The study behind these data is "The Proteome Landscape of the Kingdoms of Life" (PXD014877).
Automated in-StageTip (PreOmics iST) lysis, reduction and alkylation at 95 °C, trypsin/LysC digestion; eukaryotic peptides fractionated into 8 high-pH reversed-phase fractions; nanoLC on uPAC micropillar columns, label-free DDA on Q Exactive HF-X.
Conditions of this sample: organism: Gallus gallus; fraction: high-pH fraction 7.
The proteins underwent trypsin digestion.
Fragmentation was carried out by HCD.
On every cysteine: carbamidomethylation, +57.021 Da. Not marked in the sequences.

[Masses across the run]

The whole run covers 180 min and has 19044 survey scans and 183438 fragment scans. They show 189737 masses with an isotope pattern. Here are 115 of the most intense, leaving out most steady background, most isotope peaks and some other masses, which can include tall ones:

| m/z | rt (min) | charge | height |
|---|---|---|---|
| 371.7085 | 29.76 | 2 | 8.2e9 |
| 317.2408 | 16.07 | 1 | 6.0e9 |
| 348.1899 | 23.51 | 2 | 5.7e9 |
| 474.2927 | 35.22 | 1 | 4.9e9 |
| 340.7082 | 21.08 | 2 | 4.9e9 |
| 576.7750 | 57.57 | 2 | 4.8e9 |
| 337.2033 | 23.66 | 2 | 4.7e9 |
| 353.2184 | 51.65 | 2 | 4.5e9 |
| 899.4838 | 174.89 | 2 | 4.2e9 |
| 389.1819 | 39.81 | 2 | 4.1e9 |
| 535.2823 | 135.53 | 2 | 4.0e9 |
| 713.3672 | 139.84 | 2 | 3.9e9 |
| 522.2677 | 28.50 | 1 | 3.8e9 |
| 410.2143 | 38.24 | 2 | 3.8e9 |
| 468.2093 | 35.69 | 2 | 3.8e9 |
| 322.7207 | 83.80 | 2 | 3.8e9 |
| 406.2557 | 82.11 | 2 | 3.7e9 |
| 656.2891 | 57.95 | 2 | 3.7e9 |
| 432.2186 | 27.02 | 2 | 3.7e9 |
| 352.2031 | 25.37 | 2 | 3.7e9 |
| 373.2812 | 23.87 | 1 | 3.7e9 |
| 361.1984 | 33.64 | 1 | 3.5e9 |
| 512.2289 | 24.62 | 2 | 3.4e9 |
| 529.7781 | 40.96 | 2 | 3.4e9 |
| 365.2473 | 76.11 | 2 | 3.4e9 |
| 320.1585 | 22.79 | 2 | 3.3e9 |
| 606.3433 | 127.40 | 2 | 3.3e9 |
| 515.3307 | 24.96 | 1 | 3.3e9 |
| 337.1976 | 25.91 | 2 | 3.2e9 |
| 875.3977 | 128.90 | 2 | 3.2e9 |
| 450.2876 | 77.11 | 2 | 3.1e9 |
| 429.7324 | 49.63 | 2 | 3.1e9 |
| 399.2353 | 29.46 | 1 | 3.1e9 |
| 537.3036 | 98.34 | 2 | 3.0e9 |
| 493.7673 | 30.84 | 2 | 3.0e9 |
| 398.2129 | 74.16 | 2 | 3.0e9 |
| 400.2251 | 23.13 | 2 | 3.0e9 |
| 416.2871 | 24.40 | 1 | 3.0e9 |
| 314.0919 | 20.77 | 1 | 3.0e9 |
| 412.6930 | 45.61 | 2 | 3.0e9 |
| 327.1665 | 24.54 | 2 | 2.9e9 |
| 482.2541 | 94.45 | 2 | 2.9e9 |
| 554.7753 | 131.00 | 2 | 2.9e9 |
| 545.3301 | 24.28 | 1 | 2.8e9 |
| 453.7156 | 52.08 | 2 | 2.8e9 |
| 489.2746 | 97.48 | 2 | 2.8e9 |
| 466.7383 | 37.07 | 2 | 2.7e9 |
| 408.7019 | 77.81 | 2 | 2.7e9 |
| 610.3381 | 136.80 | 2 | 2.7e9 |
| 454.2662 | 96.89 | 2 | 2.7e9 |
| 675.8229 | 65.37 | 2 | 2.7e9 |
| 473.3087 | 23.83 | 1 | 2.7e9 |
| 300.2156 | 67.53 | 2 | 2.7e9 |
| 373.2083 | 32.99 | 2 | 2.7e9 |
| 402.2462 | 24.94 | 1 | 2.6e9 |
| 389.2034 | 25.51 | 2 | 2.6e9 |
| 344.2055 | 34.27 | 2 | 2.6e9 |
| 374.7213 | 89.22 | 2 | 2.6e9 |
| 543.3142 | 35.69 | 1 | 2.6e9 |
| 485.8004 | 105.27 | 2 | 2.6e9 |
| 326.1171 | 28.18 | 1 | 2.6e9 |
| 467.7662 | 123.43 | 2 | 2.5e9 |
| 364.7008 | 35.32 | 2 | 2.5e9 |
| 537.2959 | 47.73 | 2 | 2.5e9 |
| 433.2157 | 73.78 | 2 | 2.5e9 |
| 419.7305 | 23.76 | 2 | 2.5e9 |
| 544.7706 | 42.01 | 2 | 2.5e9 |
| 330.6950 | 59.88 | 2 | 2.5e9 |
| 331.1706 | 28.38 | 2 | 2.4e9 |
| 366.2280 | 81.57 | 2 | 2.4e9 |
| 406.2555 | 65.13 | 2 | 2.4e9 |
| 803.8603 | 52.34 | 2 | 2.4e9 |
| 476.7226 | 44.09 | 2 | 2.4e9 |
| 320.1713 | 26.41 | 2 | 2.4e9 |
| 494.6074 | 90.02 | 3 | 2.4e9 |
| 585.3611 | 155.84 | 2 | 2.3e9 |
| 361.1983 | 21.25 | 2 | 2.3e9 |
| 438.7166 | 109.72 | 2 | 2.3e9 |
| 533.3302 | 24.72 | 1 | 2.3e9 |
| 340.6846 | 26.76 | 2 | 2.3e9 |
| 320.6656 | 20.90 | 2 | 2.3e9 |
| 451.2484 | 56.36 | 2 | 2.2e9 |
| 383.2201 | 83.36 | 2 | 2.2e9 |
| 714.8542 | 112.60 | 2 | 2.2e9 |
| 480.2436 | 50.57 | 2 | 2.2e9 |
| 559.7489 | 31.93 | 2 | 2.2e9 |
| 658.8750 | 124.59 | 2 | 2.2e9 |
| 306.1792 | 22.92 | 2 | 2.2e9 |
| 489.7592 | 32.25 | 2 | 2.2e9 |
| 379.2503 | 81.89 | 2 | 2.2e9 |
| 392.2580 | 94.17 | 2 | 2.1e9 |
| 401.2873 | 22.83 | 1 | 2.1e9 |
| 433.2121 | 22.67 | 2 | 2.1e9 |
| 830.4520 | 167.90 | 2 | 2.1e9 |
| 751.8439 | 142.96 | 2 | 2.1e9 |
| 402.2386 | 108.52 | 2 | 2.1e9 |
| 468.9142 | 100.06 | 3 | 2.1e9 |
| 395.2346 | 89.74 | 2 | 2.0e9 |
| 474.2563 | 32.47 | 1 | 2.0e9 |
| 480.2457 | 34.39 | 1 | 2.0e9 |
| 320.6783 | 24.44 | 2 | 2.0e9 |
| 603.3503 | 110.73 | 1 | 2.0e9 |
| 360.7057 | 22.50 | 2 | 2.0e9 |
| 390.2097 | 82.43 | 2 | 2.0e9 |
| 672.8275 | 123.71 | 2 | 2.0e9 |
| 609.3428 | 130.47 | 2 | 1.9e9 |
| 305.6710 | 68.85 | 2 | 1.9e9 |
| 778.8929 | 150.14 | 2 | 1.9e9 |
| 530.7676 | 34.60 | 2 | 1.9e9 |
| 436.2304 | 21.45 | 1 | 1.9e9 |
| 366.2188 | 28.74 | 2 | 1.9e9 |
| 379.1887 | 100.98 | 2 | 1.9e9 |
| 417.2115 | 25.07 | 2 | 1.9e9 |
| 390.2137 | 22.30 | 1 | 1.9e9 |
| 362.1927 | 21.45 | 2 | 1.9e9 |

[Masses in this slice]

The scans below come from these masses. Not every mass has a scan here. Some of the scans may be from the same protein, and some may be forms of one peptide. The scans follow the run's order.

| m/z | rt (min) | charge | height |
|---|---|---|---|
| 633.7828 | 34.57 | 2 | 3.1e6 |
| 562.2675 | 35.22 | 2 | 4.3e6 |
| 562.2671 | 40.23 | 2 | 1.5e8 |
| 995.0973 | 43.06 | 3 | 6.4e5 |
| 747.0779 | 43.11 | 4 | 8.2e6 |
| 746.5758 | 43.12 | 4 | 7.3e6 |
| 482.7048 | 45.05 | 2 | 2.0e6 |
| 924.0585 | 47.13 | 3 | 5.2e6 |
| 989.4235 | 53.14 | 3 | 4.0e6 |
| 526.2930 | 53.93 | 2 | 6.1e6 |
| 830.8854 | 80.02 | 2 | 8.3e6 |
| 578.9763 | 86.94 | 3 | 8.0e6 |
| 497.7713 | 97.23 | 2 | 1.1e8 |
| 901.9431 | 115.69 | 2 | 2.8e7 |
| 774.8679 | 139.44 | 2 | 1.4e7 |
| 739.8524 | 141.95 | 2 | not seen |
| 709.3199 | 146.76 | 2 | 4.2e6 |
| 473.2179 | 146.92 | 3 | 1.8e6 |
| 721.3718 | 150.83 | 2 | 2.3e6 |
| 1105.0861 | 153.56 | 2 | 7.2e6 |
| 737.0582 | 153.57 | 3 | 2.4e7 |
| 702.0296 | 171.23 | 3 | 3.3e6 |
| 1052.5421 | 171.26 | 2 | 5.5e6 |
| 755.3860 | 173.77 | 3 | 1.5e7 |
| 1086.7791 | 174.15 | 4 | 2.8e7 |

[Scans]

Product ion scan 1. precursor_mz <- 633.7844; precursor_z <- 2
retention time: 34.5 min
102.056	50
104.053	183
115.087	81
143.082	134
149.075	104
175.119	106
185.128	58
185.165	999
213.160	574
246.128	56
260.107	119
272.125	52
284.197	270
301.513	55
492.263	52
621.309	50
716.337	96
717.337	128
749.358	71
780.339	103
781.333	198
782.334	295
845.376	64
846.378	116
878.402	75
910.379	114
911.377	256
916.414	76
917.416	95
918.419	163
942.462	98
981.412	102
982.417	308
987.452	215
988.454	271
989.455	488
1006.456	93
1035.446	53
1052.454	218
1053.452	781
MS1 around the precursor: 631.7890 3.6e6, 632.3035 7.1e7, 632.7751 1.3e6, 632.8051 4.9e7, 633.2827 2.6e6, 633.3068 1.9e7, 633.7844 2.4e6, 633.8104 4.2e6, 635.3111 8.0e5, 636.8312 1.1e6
Best candidate: MQQEQEGM[+15.9949]LR picked at isotope +1 (99%)
Source protein: SHANK associated RH domain interactor (SHARPIN, A0A8V0XY36)
Labelled peaks: 989.455 (y(8)-NH3) | 988.454 (y(8)-H2O) | 104.053 (imm. M) | 260.107 (b(2)) | 175.119 (y(1)) | 942.462 (y(8)-CH4SO) | 1006.456 (y(8)) | 878.402 (y(7)) | 749.358 (y(6)) | 492.263 (y(4)) | 102.056 (imm. E) | 621.309 (y(5))

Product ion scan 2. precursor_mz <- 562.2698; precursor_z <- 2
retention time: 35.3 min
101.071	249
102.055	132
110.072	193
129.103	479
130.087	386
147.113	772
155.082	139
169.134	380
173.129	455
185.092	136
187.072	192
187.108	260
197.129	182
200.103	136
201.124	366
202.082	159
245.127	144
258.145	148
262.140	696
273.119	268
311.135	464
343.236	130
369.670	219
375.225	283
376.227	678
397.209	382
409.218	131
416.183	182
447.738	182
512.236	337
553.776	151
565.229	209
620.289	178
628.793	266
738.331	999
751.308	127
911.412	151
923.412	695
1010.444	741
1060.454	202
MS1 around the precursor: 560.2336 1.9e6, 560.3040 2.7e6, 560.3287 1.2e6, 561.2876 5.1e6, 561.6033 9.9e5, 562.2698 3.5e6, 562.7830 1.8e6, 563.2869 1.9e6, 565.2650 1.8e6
Best candidate: ISGGAPEDSYK (90%)
Source protein: Syntaxin-7 (STX7, Q5ZMP2)
Labelled peaks: 738.331 (y(6)) | 147.113 (y(1)) | 1010.444 (y(10)) | 923.412 (y(9)) | 129.103 (y(1)-H2O) | 173.129 (a(2)) | 130.087 (y(1)-NH3) | 397.209 (y(3)) | 201.124 (b(2)) | 512.236 (y(4)) | 273.119 (SGGA internal) | 369.670 (y(6) 2+) | 202.082 (SGG internal) | 258.145 (b(3)) | 102.055 (imm. E)

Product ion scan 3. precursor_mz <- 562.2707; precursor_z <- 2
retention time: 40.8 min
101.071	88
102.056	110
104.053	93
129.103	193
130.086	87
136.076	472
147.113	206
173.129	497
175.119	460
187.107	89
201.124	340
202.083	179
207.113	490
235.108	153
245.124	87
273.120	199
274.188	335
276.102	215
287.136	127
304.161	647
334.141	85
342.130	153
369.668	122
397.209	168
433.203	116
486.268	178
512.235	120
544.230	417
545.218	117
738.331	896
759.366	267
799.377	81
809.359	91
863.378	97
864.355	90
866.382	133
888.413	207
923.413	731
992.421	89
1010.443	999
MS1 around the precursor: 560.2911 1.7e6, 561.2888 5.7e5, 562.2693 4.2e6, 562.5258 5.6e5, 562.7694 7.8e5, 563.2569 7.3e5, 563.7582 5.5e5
The same precursor as scan 2, but 6 min later. Recurring here: that scan's b(2), y(1), y(3), y(4), y(6), y(6) 2+, y(9) and y(10).
Best candidate: ISGGAPEDSYK (90%)
Source protein: Syntaxin-7 (STX7, Q5ZMP2)
Labelled peaks: 1010.443 (y(10)) | 738.331 (y(6)) | 923.413 (y(9)) | 173.129 (a(2)) | 136.076 (imm. Y) | 201.124 (b(2)) | 147.113 (y(1)) | 273.120 (SGGA internal) | 129.103 (y(1)-H2O) | 202.083 (SGG internal) | 397.209 (y(3)) | 342.130 (PED internal) | 866.382 (y(8)) | 369.668 (y(6) 2+) | 512.235 (y(4)) | 102.056 (imm. E) | 809.359 (y(7)) | 130.086 (y(1)-NH3)

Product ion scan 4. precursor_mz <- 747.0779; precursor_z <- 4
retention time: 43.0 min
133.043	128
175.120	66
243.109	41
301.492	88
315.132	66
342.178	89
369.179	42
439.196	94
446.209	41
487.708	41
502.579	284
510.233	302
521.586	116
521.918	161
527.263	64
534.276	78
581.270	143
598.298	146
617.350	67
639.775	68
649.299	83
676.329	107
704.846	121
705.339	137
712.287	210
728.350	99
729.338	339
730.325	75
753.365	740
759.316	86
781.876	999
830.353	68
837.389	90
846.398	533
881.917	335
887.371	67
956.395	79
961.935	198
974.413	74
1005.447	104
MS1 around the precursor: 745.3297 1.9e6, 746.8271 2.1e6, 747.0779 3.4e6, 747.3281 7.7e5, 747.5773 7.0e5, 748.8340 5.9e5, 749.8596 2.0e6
Best candidate: QGEVETDAGSSCAEGPGGQEQESARPHGR picked at isotope +2 (90%)
Source protein: Formin homology 2 domain containing 1 (FHOD1, A0A8V0ZKT1)
Labelled peaks: 781.876 (y(15) 2+) | 753.365 (y(14) 2+) | 846.398 (y(16) 2+) | 881.917 (y(17) 2+) | 502.579 (y(14) 3+) | 961.935 (y(18) 2+) | 521.918 (y(15) 3+ iso1) | 133.043 (imm. C(cam)) | 704.846 (y(13) 2+) | 521.586 (y(15) 3+) | 676.329 (y(12) 2+) | 1005.447 (y(19) 2+) | 837.389 (y(16)-H2O 2+) | 759.316 (b(7)) | 956.395 (b(10)-H2O) | 974.413 (b(10)) | 830.353 (b(8)) | 887.371 (b(9)) | 175.120 (y(1)) | 315.132 (b(3)) | 243.109 (GGQ internal)

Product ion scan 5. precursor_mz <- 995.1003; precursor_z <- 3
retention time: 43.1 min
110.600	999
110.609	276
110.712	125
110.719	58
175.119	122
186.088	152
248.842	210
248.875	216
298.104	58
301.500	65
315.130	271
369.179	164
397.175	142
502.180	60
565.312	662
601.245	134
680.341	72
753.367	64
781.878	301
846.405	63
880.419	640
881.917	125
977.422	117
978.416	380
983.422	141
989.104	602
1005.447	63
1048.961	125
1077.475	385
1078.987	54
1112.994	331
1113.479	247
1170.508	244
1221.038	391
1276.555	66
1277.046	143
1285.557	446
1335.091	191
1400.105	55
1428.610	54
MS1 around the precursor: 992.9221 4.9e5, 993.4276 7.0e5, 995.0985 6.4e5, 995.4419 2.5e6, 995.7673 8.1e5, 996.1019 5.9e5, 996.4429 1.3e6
Best candidate: QGEVETDAGSSCAEGPGGQEQESARPHGR (99%)
Source protein: Formin homology 2 domain containing 1 (FHOD1, A0A8V0ZKT1)
Labelled peaks: 989.104 (p-H2O 3+) | 1285.557 (y(25) 2+) | 1221.038 (y(24) 2+) | 1077.475 (y(21) 2+) | 1112.994 (y(22) 2+) | 781.878 (y(15) 2+) | 315.130 (b(3)) | 1170.508 (y(23) 2+) | 1335.091 (y(26) 2+) | 186.088 (b(2)) | 1277.046 (y(25)-NH3 2+) | 397.175 (b(4)-NH3) | 881.917 (y(17) 2+) | 1048.961 (y(20) 2+) | 175.119 (y(1)) | 1276.555 (y(25)-H2O 2+) | 753.367 (y(14) 2+) | 1005.447 (y(19) 2+) | 846.405 (y(16) 2+) | 298.104 (b(3)-NH3)

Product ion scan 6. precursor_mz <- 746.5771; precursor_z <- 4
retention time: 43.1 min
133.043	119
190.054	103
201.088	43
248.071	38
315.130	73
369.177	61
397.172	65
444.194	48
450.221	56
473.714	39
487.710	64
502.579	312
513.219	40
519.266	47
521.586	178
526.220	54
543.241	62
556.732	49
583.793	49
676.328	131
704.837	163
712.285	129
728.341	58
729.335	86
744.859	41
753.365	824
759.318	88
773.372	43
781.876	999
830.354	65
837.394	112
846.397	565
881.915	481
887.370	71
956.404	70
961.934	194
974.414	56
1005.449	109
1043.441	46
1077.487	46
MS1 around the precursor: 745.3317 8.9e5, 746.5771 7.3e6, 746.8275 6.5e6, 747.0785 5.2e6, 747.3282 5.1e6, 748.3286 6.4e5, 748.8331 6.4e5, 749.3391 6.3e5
The same neutral mass as scan 5, at another charge and at about the same time. Shared peaks include scan 5's b(3), y(14) 2+, y(15) 2+, y(16) 2+, y(17) 2+ and y(19) 2+.
Best candidate: QGEVETDAGSSCAEGPGGQEQESARPHGR (99%)
Source protein: Formin homology 2 domain containing 1 (FHOD1, A0A8V0ZKT1)
Labelled peaks: 781.876 (y(15) 2+) | 753.365 (y(14) 2+) | 846.397 (y(16) 2+) | 881.915 (y(17) 2+) | 502.579 (y(14) 3+) | 961.934 (y(18) 2+) | 521.586 (y(15) 3+) | 704.837 (y(13) 2+) | 676.328 (y(12) 2+) | 133.043 (imm. C(cam)) | 837.394 (y(16)-H2O 2+) | 1005.449 (y(19) 2+) | 759.318 (b(7)) | 315.130 (b(3)) | 887.370 (b(9)) | 956.404 (b(10)-H2O) | 397.172 (b(4)-NH3) | 830.354 (b(8)) | 543.241 (b(5)) | 974.414 (b(10)) | 526.220 (b(5)-NH3) | 583.793 (y(10) 2+) | 519.266 (y(9) 2+) | 201.088 (AE internal) | 744.859 (y(14)-NH3 2+) | 248.071 (SC internal)

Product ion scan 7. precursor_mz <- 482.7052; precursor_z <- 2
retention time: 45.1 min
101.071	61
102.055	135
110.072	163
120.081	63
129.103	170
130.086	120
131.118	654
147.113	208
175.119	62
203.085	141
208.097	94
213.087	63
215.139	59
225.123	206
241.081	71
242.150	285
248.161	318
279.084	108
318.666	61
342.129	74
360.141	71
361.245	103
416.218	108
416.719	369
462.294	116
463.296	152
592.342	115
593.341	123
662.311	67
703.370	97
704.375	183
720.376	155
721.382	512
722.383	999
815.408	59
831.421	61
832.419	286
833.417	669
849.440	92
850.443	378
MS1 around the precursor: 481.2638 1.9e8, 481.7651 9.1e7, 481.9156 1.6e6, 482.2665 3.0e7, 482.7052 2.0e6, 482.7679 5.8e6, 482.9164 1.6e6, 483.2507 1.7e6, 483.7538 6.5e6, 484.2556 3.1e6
Best candidate: [+42.0106]-MEATGEER (90%)
Source protein: Tubulin-specific chaperone C (TBCC, A0A8V0Z6M9)
Labelled peaks: 102.055 (imm. E) | 662.311 (y(6)) | 175.119 (y(1))

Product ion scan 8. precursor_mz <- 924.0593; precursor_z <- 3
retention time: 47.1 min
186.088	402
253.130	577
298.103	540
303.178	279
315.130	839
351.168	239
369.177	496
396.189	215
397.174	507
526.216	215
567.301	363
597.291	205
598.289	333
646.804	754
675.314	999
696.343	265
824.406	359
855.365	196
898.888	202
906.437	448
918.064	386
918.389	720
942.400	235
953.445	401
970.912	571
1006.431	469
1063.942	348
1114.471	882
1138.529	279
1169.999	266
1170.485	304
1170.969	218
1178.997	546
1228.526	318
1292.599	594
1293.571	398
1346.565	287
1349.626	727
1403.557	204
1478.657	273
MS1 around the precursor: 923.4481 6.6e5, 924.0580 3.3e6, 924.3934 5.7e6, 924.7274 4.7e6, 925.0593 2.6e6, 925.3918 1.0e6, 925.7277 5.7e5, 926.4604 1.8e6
Against scan 5, this peptide measures about 213.12 Da lighter. Shared peaks include scan 5's b(2) and b(3). Shifted by that mass, divided by the ion's charge: that scan's y(14) 2+ to 646.804 (y(12) 2+ here), y(15) 2+ to 675.314 (y(13) 2+ here), y(19) 2+ to 898.888 (y(17) 2+ here), y(20) 2+ to 942.400 (y(18) 2+ here), y(21) 2+ to 970.912 (y(19) 2+ here).
Best candidate: QGEVETDAGSSCAEGPGGQEQESARPH (99%)
Source protein: Formin homology 2 domain containing 1 (FHOD1, A0A8V0ZKT1)
Labelled peaks: 675.314 (y(13) 2+) | 1114.471 (y(22) 2+) | 315.130 (b(3)) | 646.804 (y(12) 2+) | 1349.626 (y(13)) | 918.389 (p-NH3 3+) | 1292.599 (y(12)) | 253.130 (y(2)) | 970.912 (y(19) 2+) | 1178.997 (y(23) 2+) | 298.103 (b(3)-NH3) | 397.174 (b(4)-NH3) | 1006.431 (y(20) 2+) | 186.088 (b(2)) | 953.445 (y(8)) | 918.064 (p-H2O 3+) | 567.301 (y(5)) | 824.406 (y(7)) | 1063.942 (y(21) 2+) | 1228.526 (y(24) 2+) | 1170.485 (y(23)-NH3 2+) | 1138.529 (y(10)) | 1478.657 (y(14)) | 696.343 (y(6)) | 942.400 (y(18) 2+) | 396.189 (b(4)-H2O) | 526.216 (b(5)-NH3) | 898.888 (y(17) 2+) | 855.365 (y(16) 2+)

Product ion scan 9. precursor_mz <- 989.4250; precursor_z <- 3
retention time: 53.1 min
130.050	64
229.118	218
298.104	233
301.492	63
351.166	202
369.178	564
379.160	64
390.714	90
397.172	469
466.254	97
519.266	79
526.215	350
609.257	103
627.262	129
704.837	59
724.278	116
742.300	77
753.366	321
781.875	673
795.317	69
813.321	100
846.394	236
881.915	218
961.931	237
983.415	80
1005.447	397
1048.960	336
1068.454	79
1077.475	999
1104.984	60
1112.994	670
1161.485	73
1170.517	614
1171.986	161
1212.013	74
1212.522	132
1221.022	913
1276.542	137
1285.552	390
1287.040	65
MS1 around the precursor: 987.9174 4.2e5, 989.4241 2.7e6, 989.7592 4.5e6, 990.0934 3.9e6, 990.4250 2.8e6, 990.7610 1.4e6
Against scan 5, the neutral mass is about 17.03 Da lighter. The peaks in common include scan 5's y(17) 2+, y(19) 2+, y(20) 2+, y(21) 2+, y(22) 2+, y(23) 2+, y(24) 2+ and y(25) 2+. Moved by the same mass: that scan's b(3) to 298.104.
Best candidate: [-17.0265]-QGEVETDAGSSCAEGPGGQEQESARPHGR (99%)
Source protein: Formin homology 2 domain containing 1 (FHOD1, A0A8V0ZKT1)
Labelled peaks: 1077.475 (y(21) 2+) | 1221.022 (y(24) 2+) | 781.875 (y(15) 2+) | 1112.994 (y(22) 2+) | 1170.517 (y(23) 2+) | 369.178 (a(4)) | 397.172 (b(4)) | 1005.447 (y(19) 2+) | 1285.552 (y(25) 2+) | 526.215 (b(5)) | 1048.960 (y(20) 2+) | 753.366 (y(14) 2+) | 961.931 (y(18) 2+) | 846.394 (y(16) 2+) | 298.104 (b(3)) | 881.915 (y(17) 2+) | 229.118 (EV internal) | 1276.542 (y(25)-H2O 2+) | 1212.522 (y(24)-NH3 2+) | 627.262 (b(6)) | 724.278 (b(7)-H2O) | 609.257 (b(6)-H2O) | 813.321 (b(8)) | 466.254 (y(4)) | 390.714 (y(7) 2+) | 983.415 (p-H2O 3+) | 519.266 (y(9) 2+) | 1212.013 (y(24)-H2O 2+) | 795.317 (b(8)-H2O) | 379.160 (b(4)-H2O) | 704.837 (y(13) 2+)

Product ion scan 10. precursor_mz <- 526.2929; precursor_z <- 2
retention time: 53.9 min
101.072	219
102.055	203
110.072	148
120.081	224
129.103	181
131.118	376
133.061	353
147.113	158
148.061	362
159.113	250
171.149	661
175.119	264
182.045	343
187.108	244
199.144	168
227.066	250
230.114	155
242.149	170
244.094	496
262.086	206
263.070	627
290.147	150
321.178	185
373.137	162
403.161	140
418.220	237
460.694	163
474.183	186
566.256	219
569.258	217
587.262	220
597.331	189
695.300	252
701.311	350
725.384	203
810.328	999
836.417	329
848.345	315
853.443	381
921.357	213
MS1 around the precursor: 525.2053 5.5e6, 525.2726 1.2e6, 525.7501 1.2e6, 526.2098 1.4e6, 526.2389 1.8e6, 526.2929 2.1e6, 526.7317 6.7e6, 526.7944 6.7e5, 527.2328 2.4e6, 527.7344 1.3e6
Best candidate: VVQQYLSSK (99%)
Source protein: Formin homology 2 domain containing 1 (FHOD1, A0A8V0ZKT1)
Labelled peaks: 171.149 (a(2)) | 853.443 (y(7)) | 836.417 (y(7)-NH3) | 418.220 (y(7)-H2O 2+) | 101.072 (imm. Q) | 725.384 (y(6)) | 597.331 (y(5)) | 321.178 (y(3)) | 129.103 (y(1)-H2O) | 199.144 (b(2)) | 147.113 (y(1))

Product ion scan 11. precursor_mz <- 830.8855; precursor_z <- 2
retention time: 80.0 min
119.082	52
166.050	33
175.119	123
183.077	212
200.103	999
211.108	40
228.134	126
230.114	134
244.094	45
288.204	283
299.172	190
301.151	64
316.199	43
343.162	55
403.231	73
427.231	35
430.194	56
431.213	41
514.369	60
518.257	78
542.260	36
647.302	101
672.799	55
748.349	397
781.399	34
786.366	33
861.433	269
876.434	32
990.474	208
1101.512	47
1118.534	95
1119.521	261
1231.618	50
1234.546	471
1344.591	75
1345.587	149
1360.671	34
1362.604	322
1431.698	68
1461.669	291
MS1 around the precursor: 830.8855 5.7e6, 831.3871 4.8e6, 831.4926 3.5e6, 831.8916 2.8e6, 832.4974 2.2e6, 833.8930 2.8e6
Best candidate: AQVQDEEITEDDLR (99%)
Source protein: Syntaxin-7 (STX7, Q5ZMP2)
Labelled peaks: 200.103 (b(2)) | 1234.546 (y(10)) | 748.349 (y(6)) | 1362.604 (y(11)) | 1461.669 (y(12)) | 288.204 (y(2)) | 861.433 (y(7)) | 1119.521 (y(9)) | 183.077 (b(2)-NH3) | 990.474 (y(8)) | 299.172 (b(3)) | 1345.587 (y(11)-NH3) | 228.134 (QV internal) | 175.119 (y(1)) | 647.302 (y(5)) | 518.257 (y(4)) | 1344.591 (y(11)-H2O) | 403.231 (y(3)) | 343.162 (VQD internal) | 672.799 (y(11)-H2O 2+) | 1101.512 (y(9)-H2O) | 244.094 (QD internal) | 542.260 (b(5)) | 427.231 (b(4)) | 786.366 (y(13)-H2O 2+)

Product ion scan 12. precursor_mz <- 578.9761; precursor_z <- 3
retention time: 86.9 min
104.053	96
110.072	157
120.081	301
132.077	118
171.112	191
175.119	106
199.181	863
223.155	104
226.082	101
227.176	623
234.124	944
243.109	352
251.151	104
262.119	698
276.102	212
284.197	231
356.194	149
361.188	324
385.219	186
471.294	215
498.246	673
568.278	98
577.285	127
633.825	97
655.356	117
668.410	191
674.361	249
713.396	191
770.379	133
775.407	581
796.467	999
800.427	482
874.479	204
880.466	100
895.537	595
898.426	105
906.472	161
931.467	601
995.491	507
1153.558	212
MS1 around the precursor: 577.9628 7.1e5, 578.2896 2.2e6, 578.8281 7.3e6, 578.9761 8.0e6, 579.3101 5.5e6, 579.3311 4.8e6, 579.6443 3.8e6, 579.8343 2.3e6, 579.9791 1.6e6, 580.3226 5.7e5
Best candidate: ILNQLGTPQDTHELR (99%)
Source protein: Syntaxin-7 (STX7, Q5ZMP2)
Labelled peaks: 199.181 (a(2)) | 498.246 (y(8) 2+) | 227.176 (b(2)) | 995.491 (y(8)) | 1153.558 (y(10)) | 110.072 (imm. H) | 356.194 (LNQ internal) | 770.379 (y(6)) | 577.285 (y(10) 2+) | 655.356 (y(5)) | 175.119 (y(1)) | 568.278 (y(10)-H2O 2+) | 633.825 (y(11) 2+)

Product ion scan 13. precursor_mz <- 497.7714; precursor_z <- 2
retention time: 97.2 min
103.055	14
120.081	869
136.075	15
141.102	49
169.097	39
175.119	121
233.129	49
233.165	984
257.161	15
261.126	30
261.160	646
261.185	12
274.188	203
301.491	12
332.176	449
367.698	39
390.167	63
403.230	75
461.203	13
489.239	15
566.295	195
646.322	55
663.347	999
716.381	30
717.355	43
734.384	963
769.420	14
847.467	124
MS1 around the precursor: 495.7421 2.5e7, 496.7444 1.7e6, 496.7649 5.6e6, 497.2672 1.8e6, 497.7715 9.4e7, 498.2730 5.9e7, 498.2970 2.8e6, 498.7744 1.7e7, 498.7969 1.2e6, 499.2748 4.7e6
Best candidate: FLAPYEVR (99%)
Source protein: Tubulin-specific chaperone C (TBCC, A0A8V0Z6M9)
Labelled peaks: 663.347 (y(5)) | 233.165 (a(2)) | 734.384 (y(6)) | 120.081 (imm. F) | 261.160 (b(2)) | 332.176 (y(5) 2+) | 274.188 (y(2)) | 566.295 (y(4)) | 847.467 (y(7)) | 175.119 (y(1)) | 403.230 (y(3)) | 390.167 (PYE internal) | 646.322 (y(5)-NH3) | 233.129 (PY-CO internal) | 141.102 (AP-CO internal) | 717.355 (y(6)-NH3) | 169.097 (AP internal) | 367.698 (y(6) 2+) | 261.126 (PY internal) | 136.075 (imm. Y) | 257.161 (y(2)-NH3) | 461.203 (APYE internal)

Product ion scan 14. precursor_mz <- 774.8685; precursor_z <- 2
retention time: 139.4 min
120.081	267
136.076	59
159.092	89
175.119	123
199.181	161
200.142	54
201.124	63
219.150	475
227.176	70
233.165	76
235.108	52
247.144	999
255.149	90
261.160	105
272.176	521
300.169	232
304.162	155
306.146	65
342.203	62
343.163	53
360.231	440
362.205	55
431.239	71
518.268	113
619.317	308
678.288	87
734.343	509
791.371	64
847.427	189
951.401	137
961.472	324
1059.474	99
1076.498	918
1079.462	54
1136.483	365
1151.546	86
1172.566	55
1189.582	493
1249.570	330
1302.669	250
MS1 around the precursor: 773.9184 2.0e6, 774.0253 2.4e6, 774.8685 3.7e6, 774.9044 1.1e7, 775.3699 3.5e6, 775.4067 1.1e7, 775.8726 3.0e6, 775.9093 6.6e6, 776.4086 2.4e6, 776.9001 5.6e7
Best candidate: WIIGQCLCVDER (99%)
Source protein: SHANK associated RH domain interactor (SHARPIN, A0A8V0XY36)
Labelled peaks: 272.176 (a(2)) | 1136.483 (y(9)) | 1249.570 (y(10)) | 300.169 (b(2)) | 304.162 (y(2)) | 951.401 (y(7)) | 175.119 (y(1)) | 159.092 (imm. W) | 678.288 (y(5)) | 791.371 (y(6)) | 1079.462 (y(8))
Likely interfering peptide: VFLIDNLDTSAANR (2+, m/z 774.90): 247.144 (b(2)) | 360.231 (b(3)) | 431.239 (y(4)) | 518.268 (y(5)) | 619.317 (y(6)) | 734.343 (y(7)) | 847.427 (y(8)) | 961.472 (y(9)) | 1076.498 (y(10)) | 1189.582 (y(11)) | 1302.669 (y(12))

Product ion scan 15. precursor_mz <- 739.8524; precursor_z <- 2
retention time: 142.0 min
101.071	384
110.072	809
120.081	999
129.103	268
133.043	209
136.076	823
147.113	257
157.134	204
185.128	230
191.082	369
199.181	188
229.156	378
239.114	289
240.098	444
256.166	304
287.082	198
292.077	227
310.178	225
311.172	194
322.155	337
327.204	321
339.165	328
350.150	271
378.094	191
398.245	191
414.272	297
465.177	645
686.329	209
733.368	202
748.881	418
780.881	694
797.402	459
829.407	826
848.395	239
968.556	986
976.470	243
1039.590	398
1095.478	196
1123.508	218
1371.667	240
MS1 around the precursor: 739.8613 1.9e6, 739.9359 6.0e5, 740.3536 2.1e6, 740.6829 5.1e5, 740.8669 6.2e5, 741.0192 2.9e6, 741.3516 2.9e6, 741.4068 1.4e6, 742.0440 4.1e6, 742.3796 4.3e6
Best candidate: QQVFQDYGFHPL (85%)
Source protein: SHANK associated RH domain interactor (SHARPIN, A0A8V0XY36)
Labelled peaks: 120.081 (imm. F) | 136.076 (imm. Y) | 110.072 (imm. H) | 240.098 (b(2)-NH3) | 101.071 (a(1)) | 229.156 (y(2)) | 339.165 (b(3)-NH3) | 239.114 (b(2)-H2O) | 976.470 (y(8)) | 848.395 (y(7)) | 1123.508 (y(9)) | 733.368 (y(6)) | 1095.478 (b(9)-H2O)

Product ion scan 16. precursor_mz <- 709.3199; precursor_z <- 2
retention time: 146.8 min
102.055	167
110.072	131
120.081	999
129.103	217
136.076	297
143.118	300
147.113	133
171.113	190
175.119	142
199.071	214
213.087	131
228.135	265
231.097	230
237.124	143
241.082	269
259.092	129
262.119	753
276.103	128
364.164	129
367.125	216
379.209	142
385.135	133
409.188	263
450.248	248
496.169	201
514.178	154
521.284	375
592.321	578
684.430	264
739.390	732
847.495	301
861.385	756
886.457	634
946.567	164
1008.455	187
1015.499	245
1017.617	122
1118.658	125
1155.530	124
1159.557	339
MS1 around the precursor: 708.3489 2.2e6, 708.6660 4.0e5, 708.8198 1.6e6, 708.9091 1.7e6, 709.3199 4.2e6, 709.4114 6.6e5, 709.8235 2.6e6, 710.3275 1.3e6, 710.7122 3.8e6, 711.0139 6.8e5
Best candidate: EEGSEFFAAAFGR (99%)
Source protein: Tubulin-specific chaperone C (TBCC, A0A8V0Z6M9)
Labelled peaks: 120.081 (imm. F) | 739.390 (y(7)) | 886.457 (y(8)) | 592.321 (y(6)) | 521.284 (y(5)) | 1159.557 (y(11)) | 241.082 (b(2)-H2O) | 450.248 (y(4)) | 1015.499 (y(9)) | 231.097 (a(2)) | 102.055 (a(1)) | 514.178 (b(5)-H2O) | 379.209 (y(3)) | 175.119 (y(1)) | 385.135 (b(4)-H2O) | 259.092 (b(2))

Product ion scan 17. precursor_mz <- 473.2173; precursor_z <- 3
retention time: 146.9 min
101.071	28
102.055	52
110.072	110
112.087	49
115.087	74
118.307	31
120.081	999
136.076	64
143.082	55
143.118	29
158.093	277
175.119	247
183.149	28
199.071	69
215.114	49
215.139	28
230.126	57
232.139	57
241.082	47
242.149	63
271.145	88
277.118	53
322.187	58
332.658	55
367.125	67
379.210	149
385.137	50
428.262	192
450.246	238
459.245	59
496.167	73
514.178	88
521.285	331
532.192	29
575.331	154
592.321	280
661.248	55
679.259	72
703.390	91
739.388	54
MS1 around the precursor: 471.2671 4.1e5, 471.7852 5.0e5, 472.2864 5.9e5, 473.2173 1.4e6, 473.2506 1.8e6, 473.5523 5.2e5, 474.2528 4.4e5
The same neutral mass as scan 16, at another charge and at about the same time. Recurring here: that scan's y(1), y(3), y(4), y(5), y(6) and y(7).
Best candidate: EEGSEFFAAAFGR (99%)
Source protein: Tubulin-specific chaperone C (TBCC, A0A8V0Z6M9)
Labelled peaks: 120.081 (imm. F) | 521.285 (y(5)) | 592.321 (y(6)) | 158.093 (y(1)-NH3) | 175.119 (y(1)) | 450.246 (y(4)) | 379.210 (y(3)) | 514.178 (b(5)-H2O) | 115.087 (AA-CO internal) | 679.259 (b(6)) | 232.139 (y(2)) | 661.248 (b(6)-H2O) | 143.082 (AA internal) | 739.388 (y(7)) | 277.118 (EF internal) | 102.055 (a(1)) | 385.137 (b(4)-H2O) | 215.114 (y(2)-NH3) | 112.087 (imm. R-NH3) | 241.082 (b(2)-H2O) | 532.192 (b(5))

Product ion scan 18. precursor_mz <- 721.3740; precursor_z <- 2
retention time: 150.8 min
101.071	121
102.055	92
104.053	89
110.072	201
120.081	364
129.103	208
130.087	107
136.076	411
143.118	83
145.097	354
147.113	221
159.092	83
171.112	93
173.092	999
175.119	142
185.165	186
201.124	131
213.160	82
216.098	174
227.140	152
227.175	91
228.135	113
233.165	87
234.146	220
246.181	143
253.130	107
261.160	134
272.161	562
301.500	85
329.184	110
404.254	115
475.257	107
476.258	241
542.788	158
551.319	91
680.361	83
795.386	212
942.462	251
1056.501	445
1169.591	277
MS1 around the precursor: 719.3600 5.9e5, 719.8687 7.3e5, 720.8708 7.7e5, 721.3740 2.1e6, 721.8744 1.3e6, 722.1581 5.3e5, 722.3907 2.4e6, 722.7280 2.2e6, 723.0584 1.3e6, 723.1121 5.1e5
Best candidate: TAVLNFDEFAVSK picked at isotope +1 (99%)
Source protein: Formin homology 2 domain containing 1 (FHOD1, A0A8V0ZKT1)
Labelled peaks: 173.092 (b(2)) | 272.161 (b(3)) | 1056.501 (y(9)) | 120.081 (imm. F) | 145.097 (a(2)) | 1169.591 (y(10)) | 942.462 (y(8)) | 147.113 (y(1)) | 234.146 (y(2)) | 795.386 (y(7)) | 129.103 (y(1)-H2O) | 185.165 (VL-CO internal) | 404.254 (y(4)) | 228.135 (LN internal) | 130.087 (y(1)-NH3) | 171.112 (AV internal) | 102.055 (imm. E) | 551.319 (y(5)) | 680.361 (y(6)) | 143.118 (AV-CO internal) | 213.160 (VL internal)

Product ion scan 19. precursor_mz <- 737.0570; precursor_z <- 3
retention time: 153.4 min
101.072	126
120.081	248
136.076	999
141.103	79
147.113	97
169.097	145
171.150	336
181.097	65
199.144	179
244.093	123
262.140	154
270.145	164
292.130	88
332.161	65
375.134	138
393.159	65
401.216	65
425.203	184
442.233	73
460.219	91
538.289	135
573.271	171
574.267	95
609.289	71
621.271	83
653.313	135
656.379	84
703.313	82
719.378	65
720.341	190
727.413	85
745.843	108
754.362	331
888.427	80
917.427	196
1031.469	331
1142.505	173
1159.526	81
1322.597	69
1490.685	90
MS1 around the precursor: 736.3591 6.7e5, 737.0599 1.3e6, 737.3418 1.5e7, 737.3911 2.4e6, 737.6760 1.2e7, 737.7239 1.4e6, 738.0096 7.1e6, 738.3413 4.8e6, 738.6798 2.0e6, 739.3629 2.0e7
Best candidate: APAAFVAALGPETGGTAAAALPER (60%)
Source protein: Tubulin-specific chaperone C (TBCC, A0A8V0Z6M9), if the peptide is right
Labelled peaks: 120.081 (imm. F) | 169.097 (b(2)) | 727.413 (y(7)) | 656.379 (y(6)) | 141.103 (a(2)) | 401.216 (y(3))
Likely interfering peptide: VVENMFPAYQNYTDLYDK (3+, m/z 737.34): 147.113 (y(1)) | 199.144 (b(2)) | 262.140 (y(2)) | 425.203 (y(3)) | 442.233 (b(4)) | 538.289 (y(4)) | 573.271 (b(5)) | 653.313 (y(5)) | 720.341 (b(6)) | 754.362 (y(6)) | 888.427 (b(8)) | 917.427 (y(7)) | 1031.469 (y(8)) | 1159.526 (y(9)) | 1322.597 (y(10)) | 1490.685 (y(12))

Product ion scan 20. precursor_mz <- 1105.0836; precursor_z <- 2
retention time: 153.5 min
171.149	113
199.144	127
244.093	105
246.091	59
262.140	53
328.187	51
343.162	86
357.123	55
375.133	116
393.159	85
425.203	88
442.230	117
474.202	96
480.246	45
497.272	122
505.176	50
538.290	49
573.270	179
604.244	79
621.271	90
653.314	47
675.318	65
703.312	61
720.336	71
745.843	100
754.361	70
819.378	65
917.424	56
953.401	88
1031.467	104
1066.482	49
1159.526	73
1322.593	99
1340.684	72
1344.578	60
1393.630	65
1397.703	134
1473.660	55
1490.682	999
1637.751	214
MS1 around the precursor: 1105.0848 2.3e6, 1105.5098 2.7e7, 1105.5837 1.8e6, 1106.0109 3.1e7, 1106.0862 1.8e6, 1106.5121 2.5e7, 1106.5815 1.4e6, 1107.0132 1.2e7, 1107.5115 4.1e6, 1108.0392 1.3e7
Best candidate: APAAFVAALGPETGGTAAAALPER (60%)
Source protein: Tubulin-specific chaperone C (TBCC, A0A8V0Z6M9), if the peptide is right
Labelled peaks: 1397.703 (y(15)) | 497.272 (y(4)-NH3) | 1340.684 (y(14))
Likely interfering peptide: VVENMFPAYQNYTDLYDK (2+, m/z 1105.51): 199.144 (b(2)) | 262.140 (y(2)) | 328.187 (b(3)) | 425.203 (y(3)) | 442.230 (b(4)) | 538.290 (y(4)) | 573.270 (b(5)) | 653.314 (y(5)) | 720.336 (b(6)) | 754.361 (y(6)) | 917.424 (y(7)) | 1031.467 (y(8)) | 1159.526 (y(9)) | 1322.593 (y(10)) | 1393.630 (y(11)) | 1490.682 (y(12)) | 1637.751 (y(13))

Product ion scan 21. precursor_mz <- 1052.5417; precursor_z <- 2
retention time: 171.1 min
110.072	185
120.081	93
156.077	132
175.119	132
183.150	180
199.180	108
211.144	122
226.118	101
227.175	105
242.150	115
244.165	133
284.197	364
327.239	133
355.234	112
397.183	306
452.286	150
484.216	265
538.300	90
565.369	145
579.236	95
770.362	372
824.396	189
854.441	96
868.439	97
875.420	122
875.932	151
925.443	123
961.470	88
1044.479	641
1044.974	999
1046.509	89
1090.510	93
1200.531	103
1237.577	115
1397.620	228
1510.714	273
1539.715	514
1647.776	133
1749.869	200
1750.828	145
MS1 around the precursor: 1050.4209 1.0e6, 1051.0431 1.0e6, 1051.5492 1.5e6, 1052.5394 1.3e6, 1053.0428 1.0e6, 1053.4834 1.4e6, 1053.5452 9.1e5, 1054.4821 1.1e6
Best candidate: LLGAPLPLEDCTLQVSPSGH (90%)
Source protein: Formin homology 2 domain containing 1 (FHOD1, A0A8V0ZKT1)
Labelled peaks: 1539.715 (y(14)) | 770.362 (y(14) 2+) | 284.197 (b(3)) | 397.183 (y(4)) | 484.216 (y(5)) | 1749.869 (y(16)) | 110.072 (imm. H) | 183.150 (PL-CO internal) | 452.286 (b(5)) | 565.369 (b(6)) | 327.239 (a(4)) | 156.077 (y(1)) | 875.420 (y(16) 2+) | 211.144 (PL internal) | 242.150 (LQ internal) | 355.234 (b(4)) | 199.180 (a(2)) | 227.175 (b(2)) | 1200.531 (y(11)) | 226.118 (GAP internal)

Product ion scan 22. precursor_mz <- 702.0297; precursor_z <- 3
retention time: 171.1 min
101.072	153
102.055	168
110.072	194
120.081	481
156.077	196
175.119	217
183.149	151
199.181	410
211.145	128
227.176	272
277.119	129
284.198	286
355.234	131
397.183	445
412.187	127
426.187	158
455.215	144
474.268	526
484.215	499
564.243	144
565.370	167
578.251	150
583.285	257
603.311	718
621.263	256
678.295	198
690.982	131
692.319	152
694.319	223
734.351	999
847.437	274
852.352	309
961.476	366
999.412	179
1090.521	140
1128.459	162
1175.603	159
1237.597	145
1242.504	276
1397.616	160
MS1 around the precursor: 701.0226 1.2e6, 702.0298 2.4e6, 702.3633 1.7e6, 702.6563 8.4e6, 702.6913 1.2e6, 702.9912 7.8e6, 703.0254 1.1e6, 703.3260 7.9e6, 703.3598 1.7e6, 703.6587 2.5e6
Same neutral mass as scan 21, in a different charge state and at about the same time. Shared peaks include scan 21's b(2), b(3), b(4), b(6), y(1), y(4) and y(5).
Best candidate: LLGAPLPLEDCTLQVSPSGH (90%)
Source protein: Formin homology 2 domain containing 1 (FHOD1, A0A8V0ZKT1)
Labelled peaks: 484.215 (y(5)) | 397.183 (y(4)) | 199.181 (a(2)) | 284.198 (b(3)) | 227.176 (b(2)) | 583.285 (y(6)) | 694.319 (y(7)-NH3) | 156.077 (y(1)) | 110.072 (imm. H) | 102.055 (imm. E) | 565.370 (b(6)) | 101.072 (imm. Q) | 455.215 (PLED internal) | 355.234 (b(4))

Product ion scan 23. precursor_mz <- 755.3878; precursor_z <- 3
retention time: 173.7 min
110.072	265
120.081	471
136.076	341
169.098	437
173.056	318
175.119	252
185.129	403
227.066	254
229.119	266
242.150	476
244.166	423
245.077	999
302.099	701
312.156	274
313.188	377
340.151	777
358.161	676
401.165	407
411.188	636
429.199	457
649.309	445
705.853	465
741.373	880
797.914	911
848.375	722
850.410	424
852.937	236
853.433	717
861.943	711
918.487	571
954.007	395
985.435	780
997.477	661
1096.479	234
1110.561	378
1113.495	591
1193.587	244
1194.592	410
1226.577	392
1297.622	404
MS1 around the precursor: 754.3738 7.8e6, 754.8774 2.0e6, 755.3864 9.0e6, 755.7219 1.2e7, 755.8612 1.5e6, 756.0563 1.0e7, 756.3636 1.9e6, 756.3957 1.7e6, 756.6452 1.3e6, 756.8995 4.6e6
Best candidate: EDLALQLALAIQHGDEEAATR (99%)
Source protein: SHANK associated RH domain interactor (SHARPIN, A0A8V0XY36)
Labelled peaks: 245.077 (b(2)) | 797.914 (y(15) 2+) | 741.373 (y(14) 2+) | 985.435 (y(9)) | 340.151 (b(3)-H2O) | 848.375 (y(8)) | 853.433 (y(16)-NH3 2+) | 861.943 (y(16) 2+) | 302.099 (GDE internal) | 358.161 (b(3)) | 411.188 (b(4)-H2O) | 1113.495 (y(10)) | 918.487 (y(17) 2+) | 242.150 (LQ internal) | 705.853 (y(13) 2+) | 429.199 (b(4)) | 649.309 (y(12) 2+) | 401.165 (EEAA internal) | 1297.622 (y(12)) | 185.129 (LA internal) | 954.007 (y(18) 2+) | 1226.577 (y(11)) | 313.188 (ALQ internal) | 173.056 (GD internal) | 229.119 (DL internal) | 110.072 (imm. H) | 227.066 (b(2)-H2O) | 175.119 (y(1)) | 852.937 (y(16)-H2O 2+)

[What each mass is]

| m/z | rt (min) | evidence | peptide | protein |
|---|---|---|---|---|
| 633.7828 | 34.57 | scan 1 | MQQEQEGM[+15.9949]LR picked at isotope +1 | SHARPIN |
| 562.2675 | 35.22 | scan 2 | ISGGAPEDSYK | STX7 |
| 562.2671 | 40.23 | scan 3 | ISGGAPEDSYK | STX7 |
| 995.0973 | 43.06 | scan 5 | QGEVETDAGSSCAEGPGGQEQESARPHGR | FHOD1 |
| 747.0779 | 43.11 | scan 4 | QGEVETDAGSSCAEGPGGQEQESARPHGR picked at isotope +2 | FHOD1 |
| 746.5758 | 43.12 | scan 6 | QGEVETDAGSSCAEGPGGQEQESARPHGR | FHOD1 |
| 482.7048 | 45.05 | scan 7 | [+42.0106]-MEATGEER | TBCC |
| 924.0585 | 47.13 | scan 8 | QGEVETDAGSSCAEGPGGQEQESARPH | FHOD1 |
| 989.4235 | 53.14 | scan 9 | [-17.0265]-QGEVETDAGSSCAEGPGGQEQESARPHGR | FHOD1 |
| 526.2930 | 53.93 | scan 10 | VVQQYLSSK | FHOD1 |
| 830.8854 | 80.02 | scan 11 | AQVQDEEITEDDLR | STX7 |
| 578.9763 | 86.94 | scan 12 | ILNQLGTPQDTHELR | STX7 |
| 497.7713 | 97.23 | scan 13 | FLAPYEVR | TBCC |
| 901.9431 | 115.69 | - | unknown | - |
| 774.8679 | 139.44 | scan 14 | WIIGQCLCVDER | SHARPIN |
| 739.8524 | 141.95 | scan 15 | QQVFQDYGFHPL | SHARPIN |
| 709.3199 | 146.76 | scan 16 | EEGSEFFAAAFGR | TBCC |
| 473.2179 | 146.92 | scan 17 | EEGSEFFAAAFGR | TBCC |
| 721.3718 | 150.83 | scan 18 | TAVLNFDEFAVSK picked at isotope +1 | FHOD1 |
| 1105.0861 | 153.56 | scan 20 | APAAFVAALGPETGGTAAAALPER (uncertain) | TBCC, if the peptide is right |
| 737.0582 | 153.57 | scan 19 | APAAFVAALGPETGGTAAAALPER (uncertain) | TBCC, if the peptide is right |
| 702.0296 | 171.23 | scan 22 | LLGAPLPLEDCTLQVSPSGH | FHOD1 |
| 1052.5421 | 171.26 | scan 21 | LLGAPLPLEDCTLQVSPSGH | FHOD1 |
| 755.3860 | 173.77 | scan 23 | EDLALQLALAIQHGDEEAATR | SHARPIN |
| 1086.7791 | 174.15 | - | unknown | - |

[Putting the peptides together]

- Scans 1, 14, 15 and 23: 4 peptides of SHANK associated RH domain interactor (SHARPIN, A0A8V0XY36). These scans cover residues 172-192, 248-259, 263-274 and 425-434 of its 466 residues.
- Scans 2, 3, 11 and 12: 3 peptides of Syntaxin-7 (STX7, Q5ZMP2). These scans cover residues 34-48, 126-136 and 149-162 of its 258 residues.
- Scans 4, 5, 6, 8, 9, 10, 18, 21 and 22: 5 peptides of Formin homology 2 domain containing 1 (FHOD1, A0A8V0ZKT1). These scans cover residues 201-220, 449-457, 685-713 and 960-972 of its 1397 residues.
- Scans 7, 13, 16 and 17: 3 peptides of Tubulin-specific chaperone C (TBCC, A0A8V0Z6M9). These scans cover residues 1-8, 59-71 and 105-112 of its 342 residues. Scans 19 and 20 may belong here too.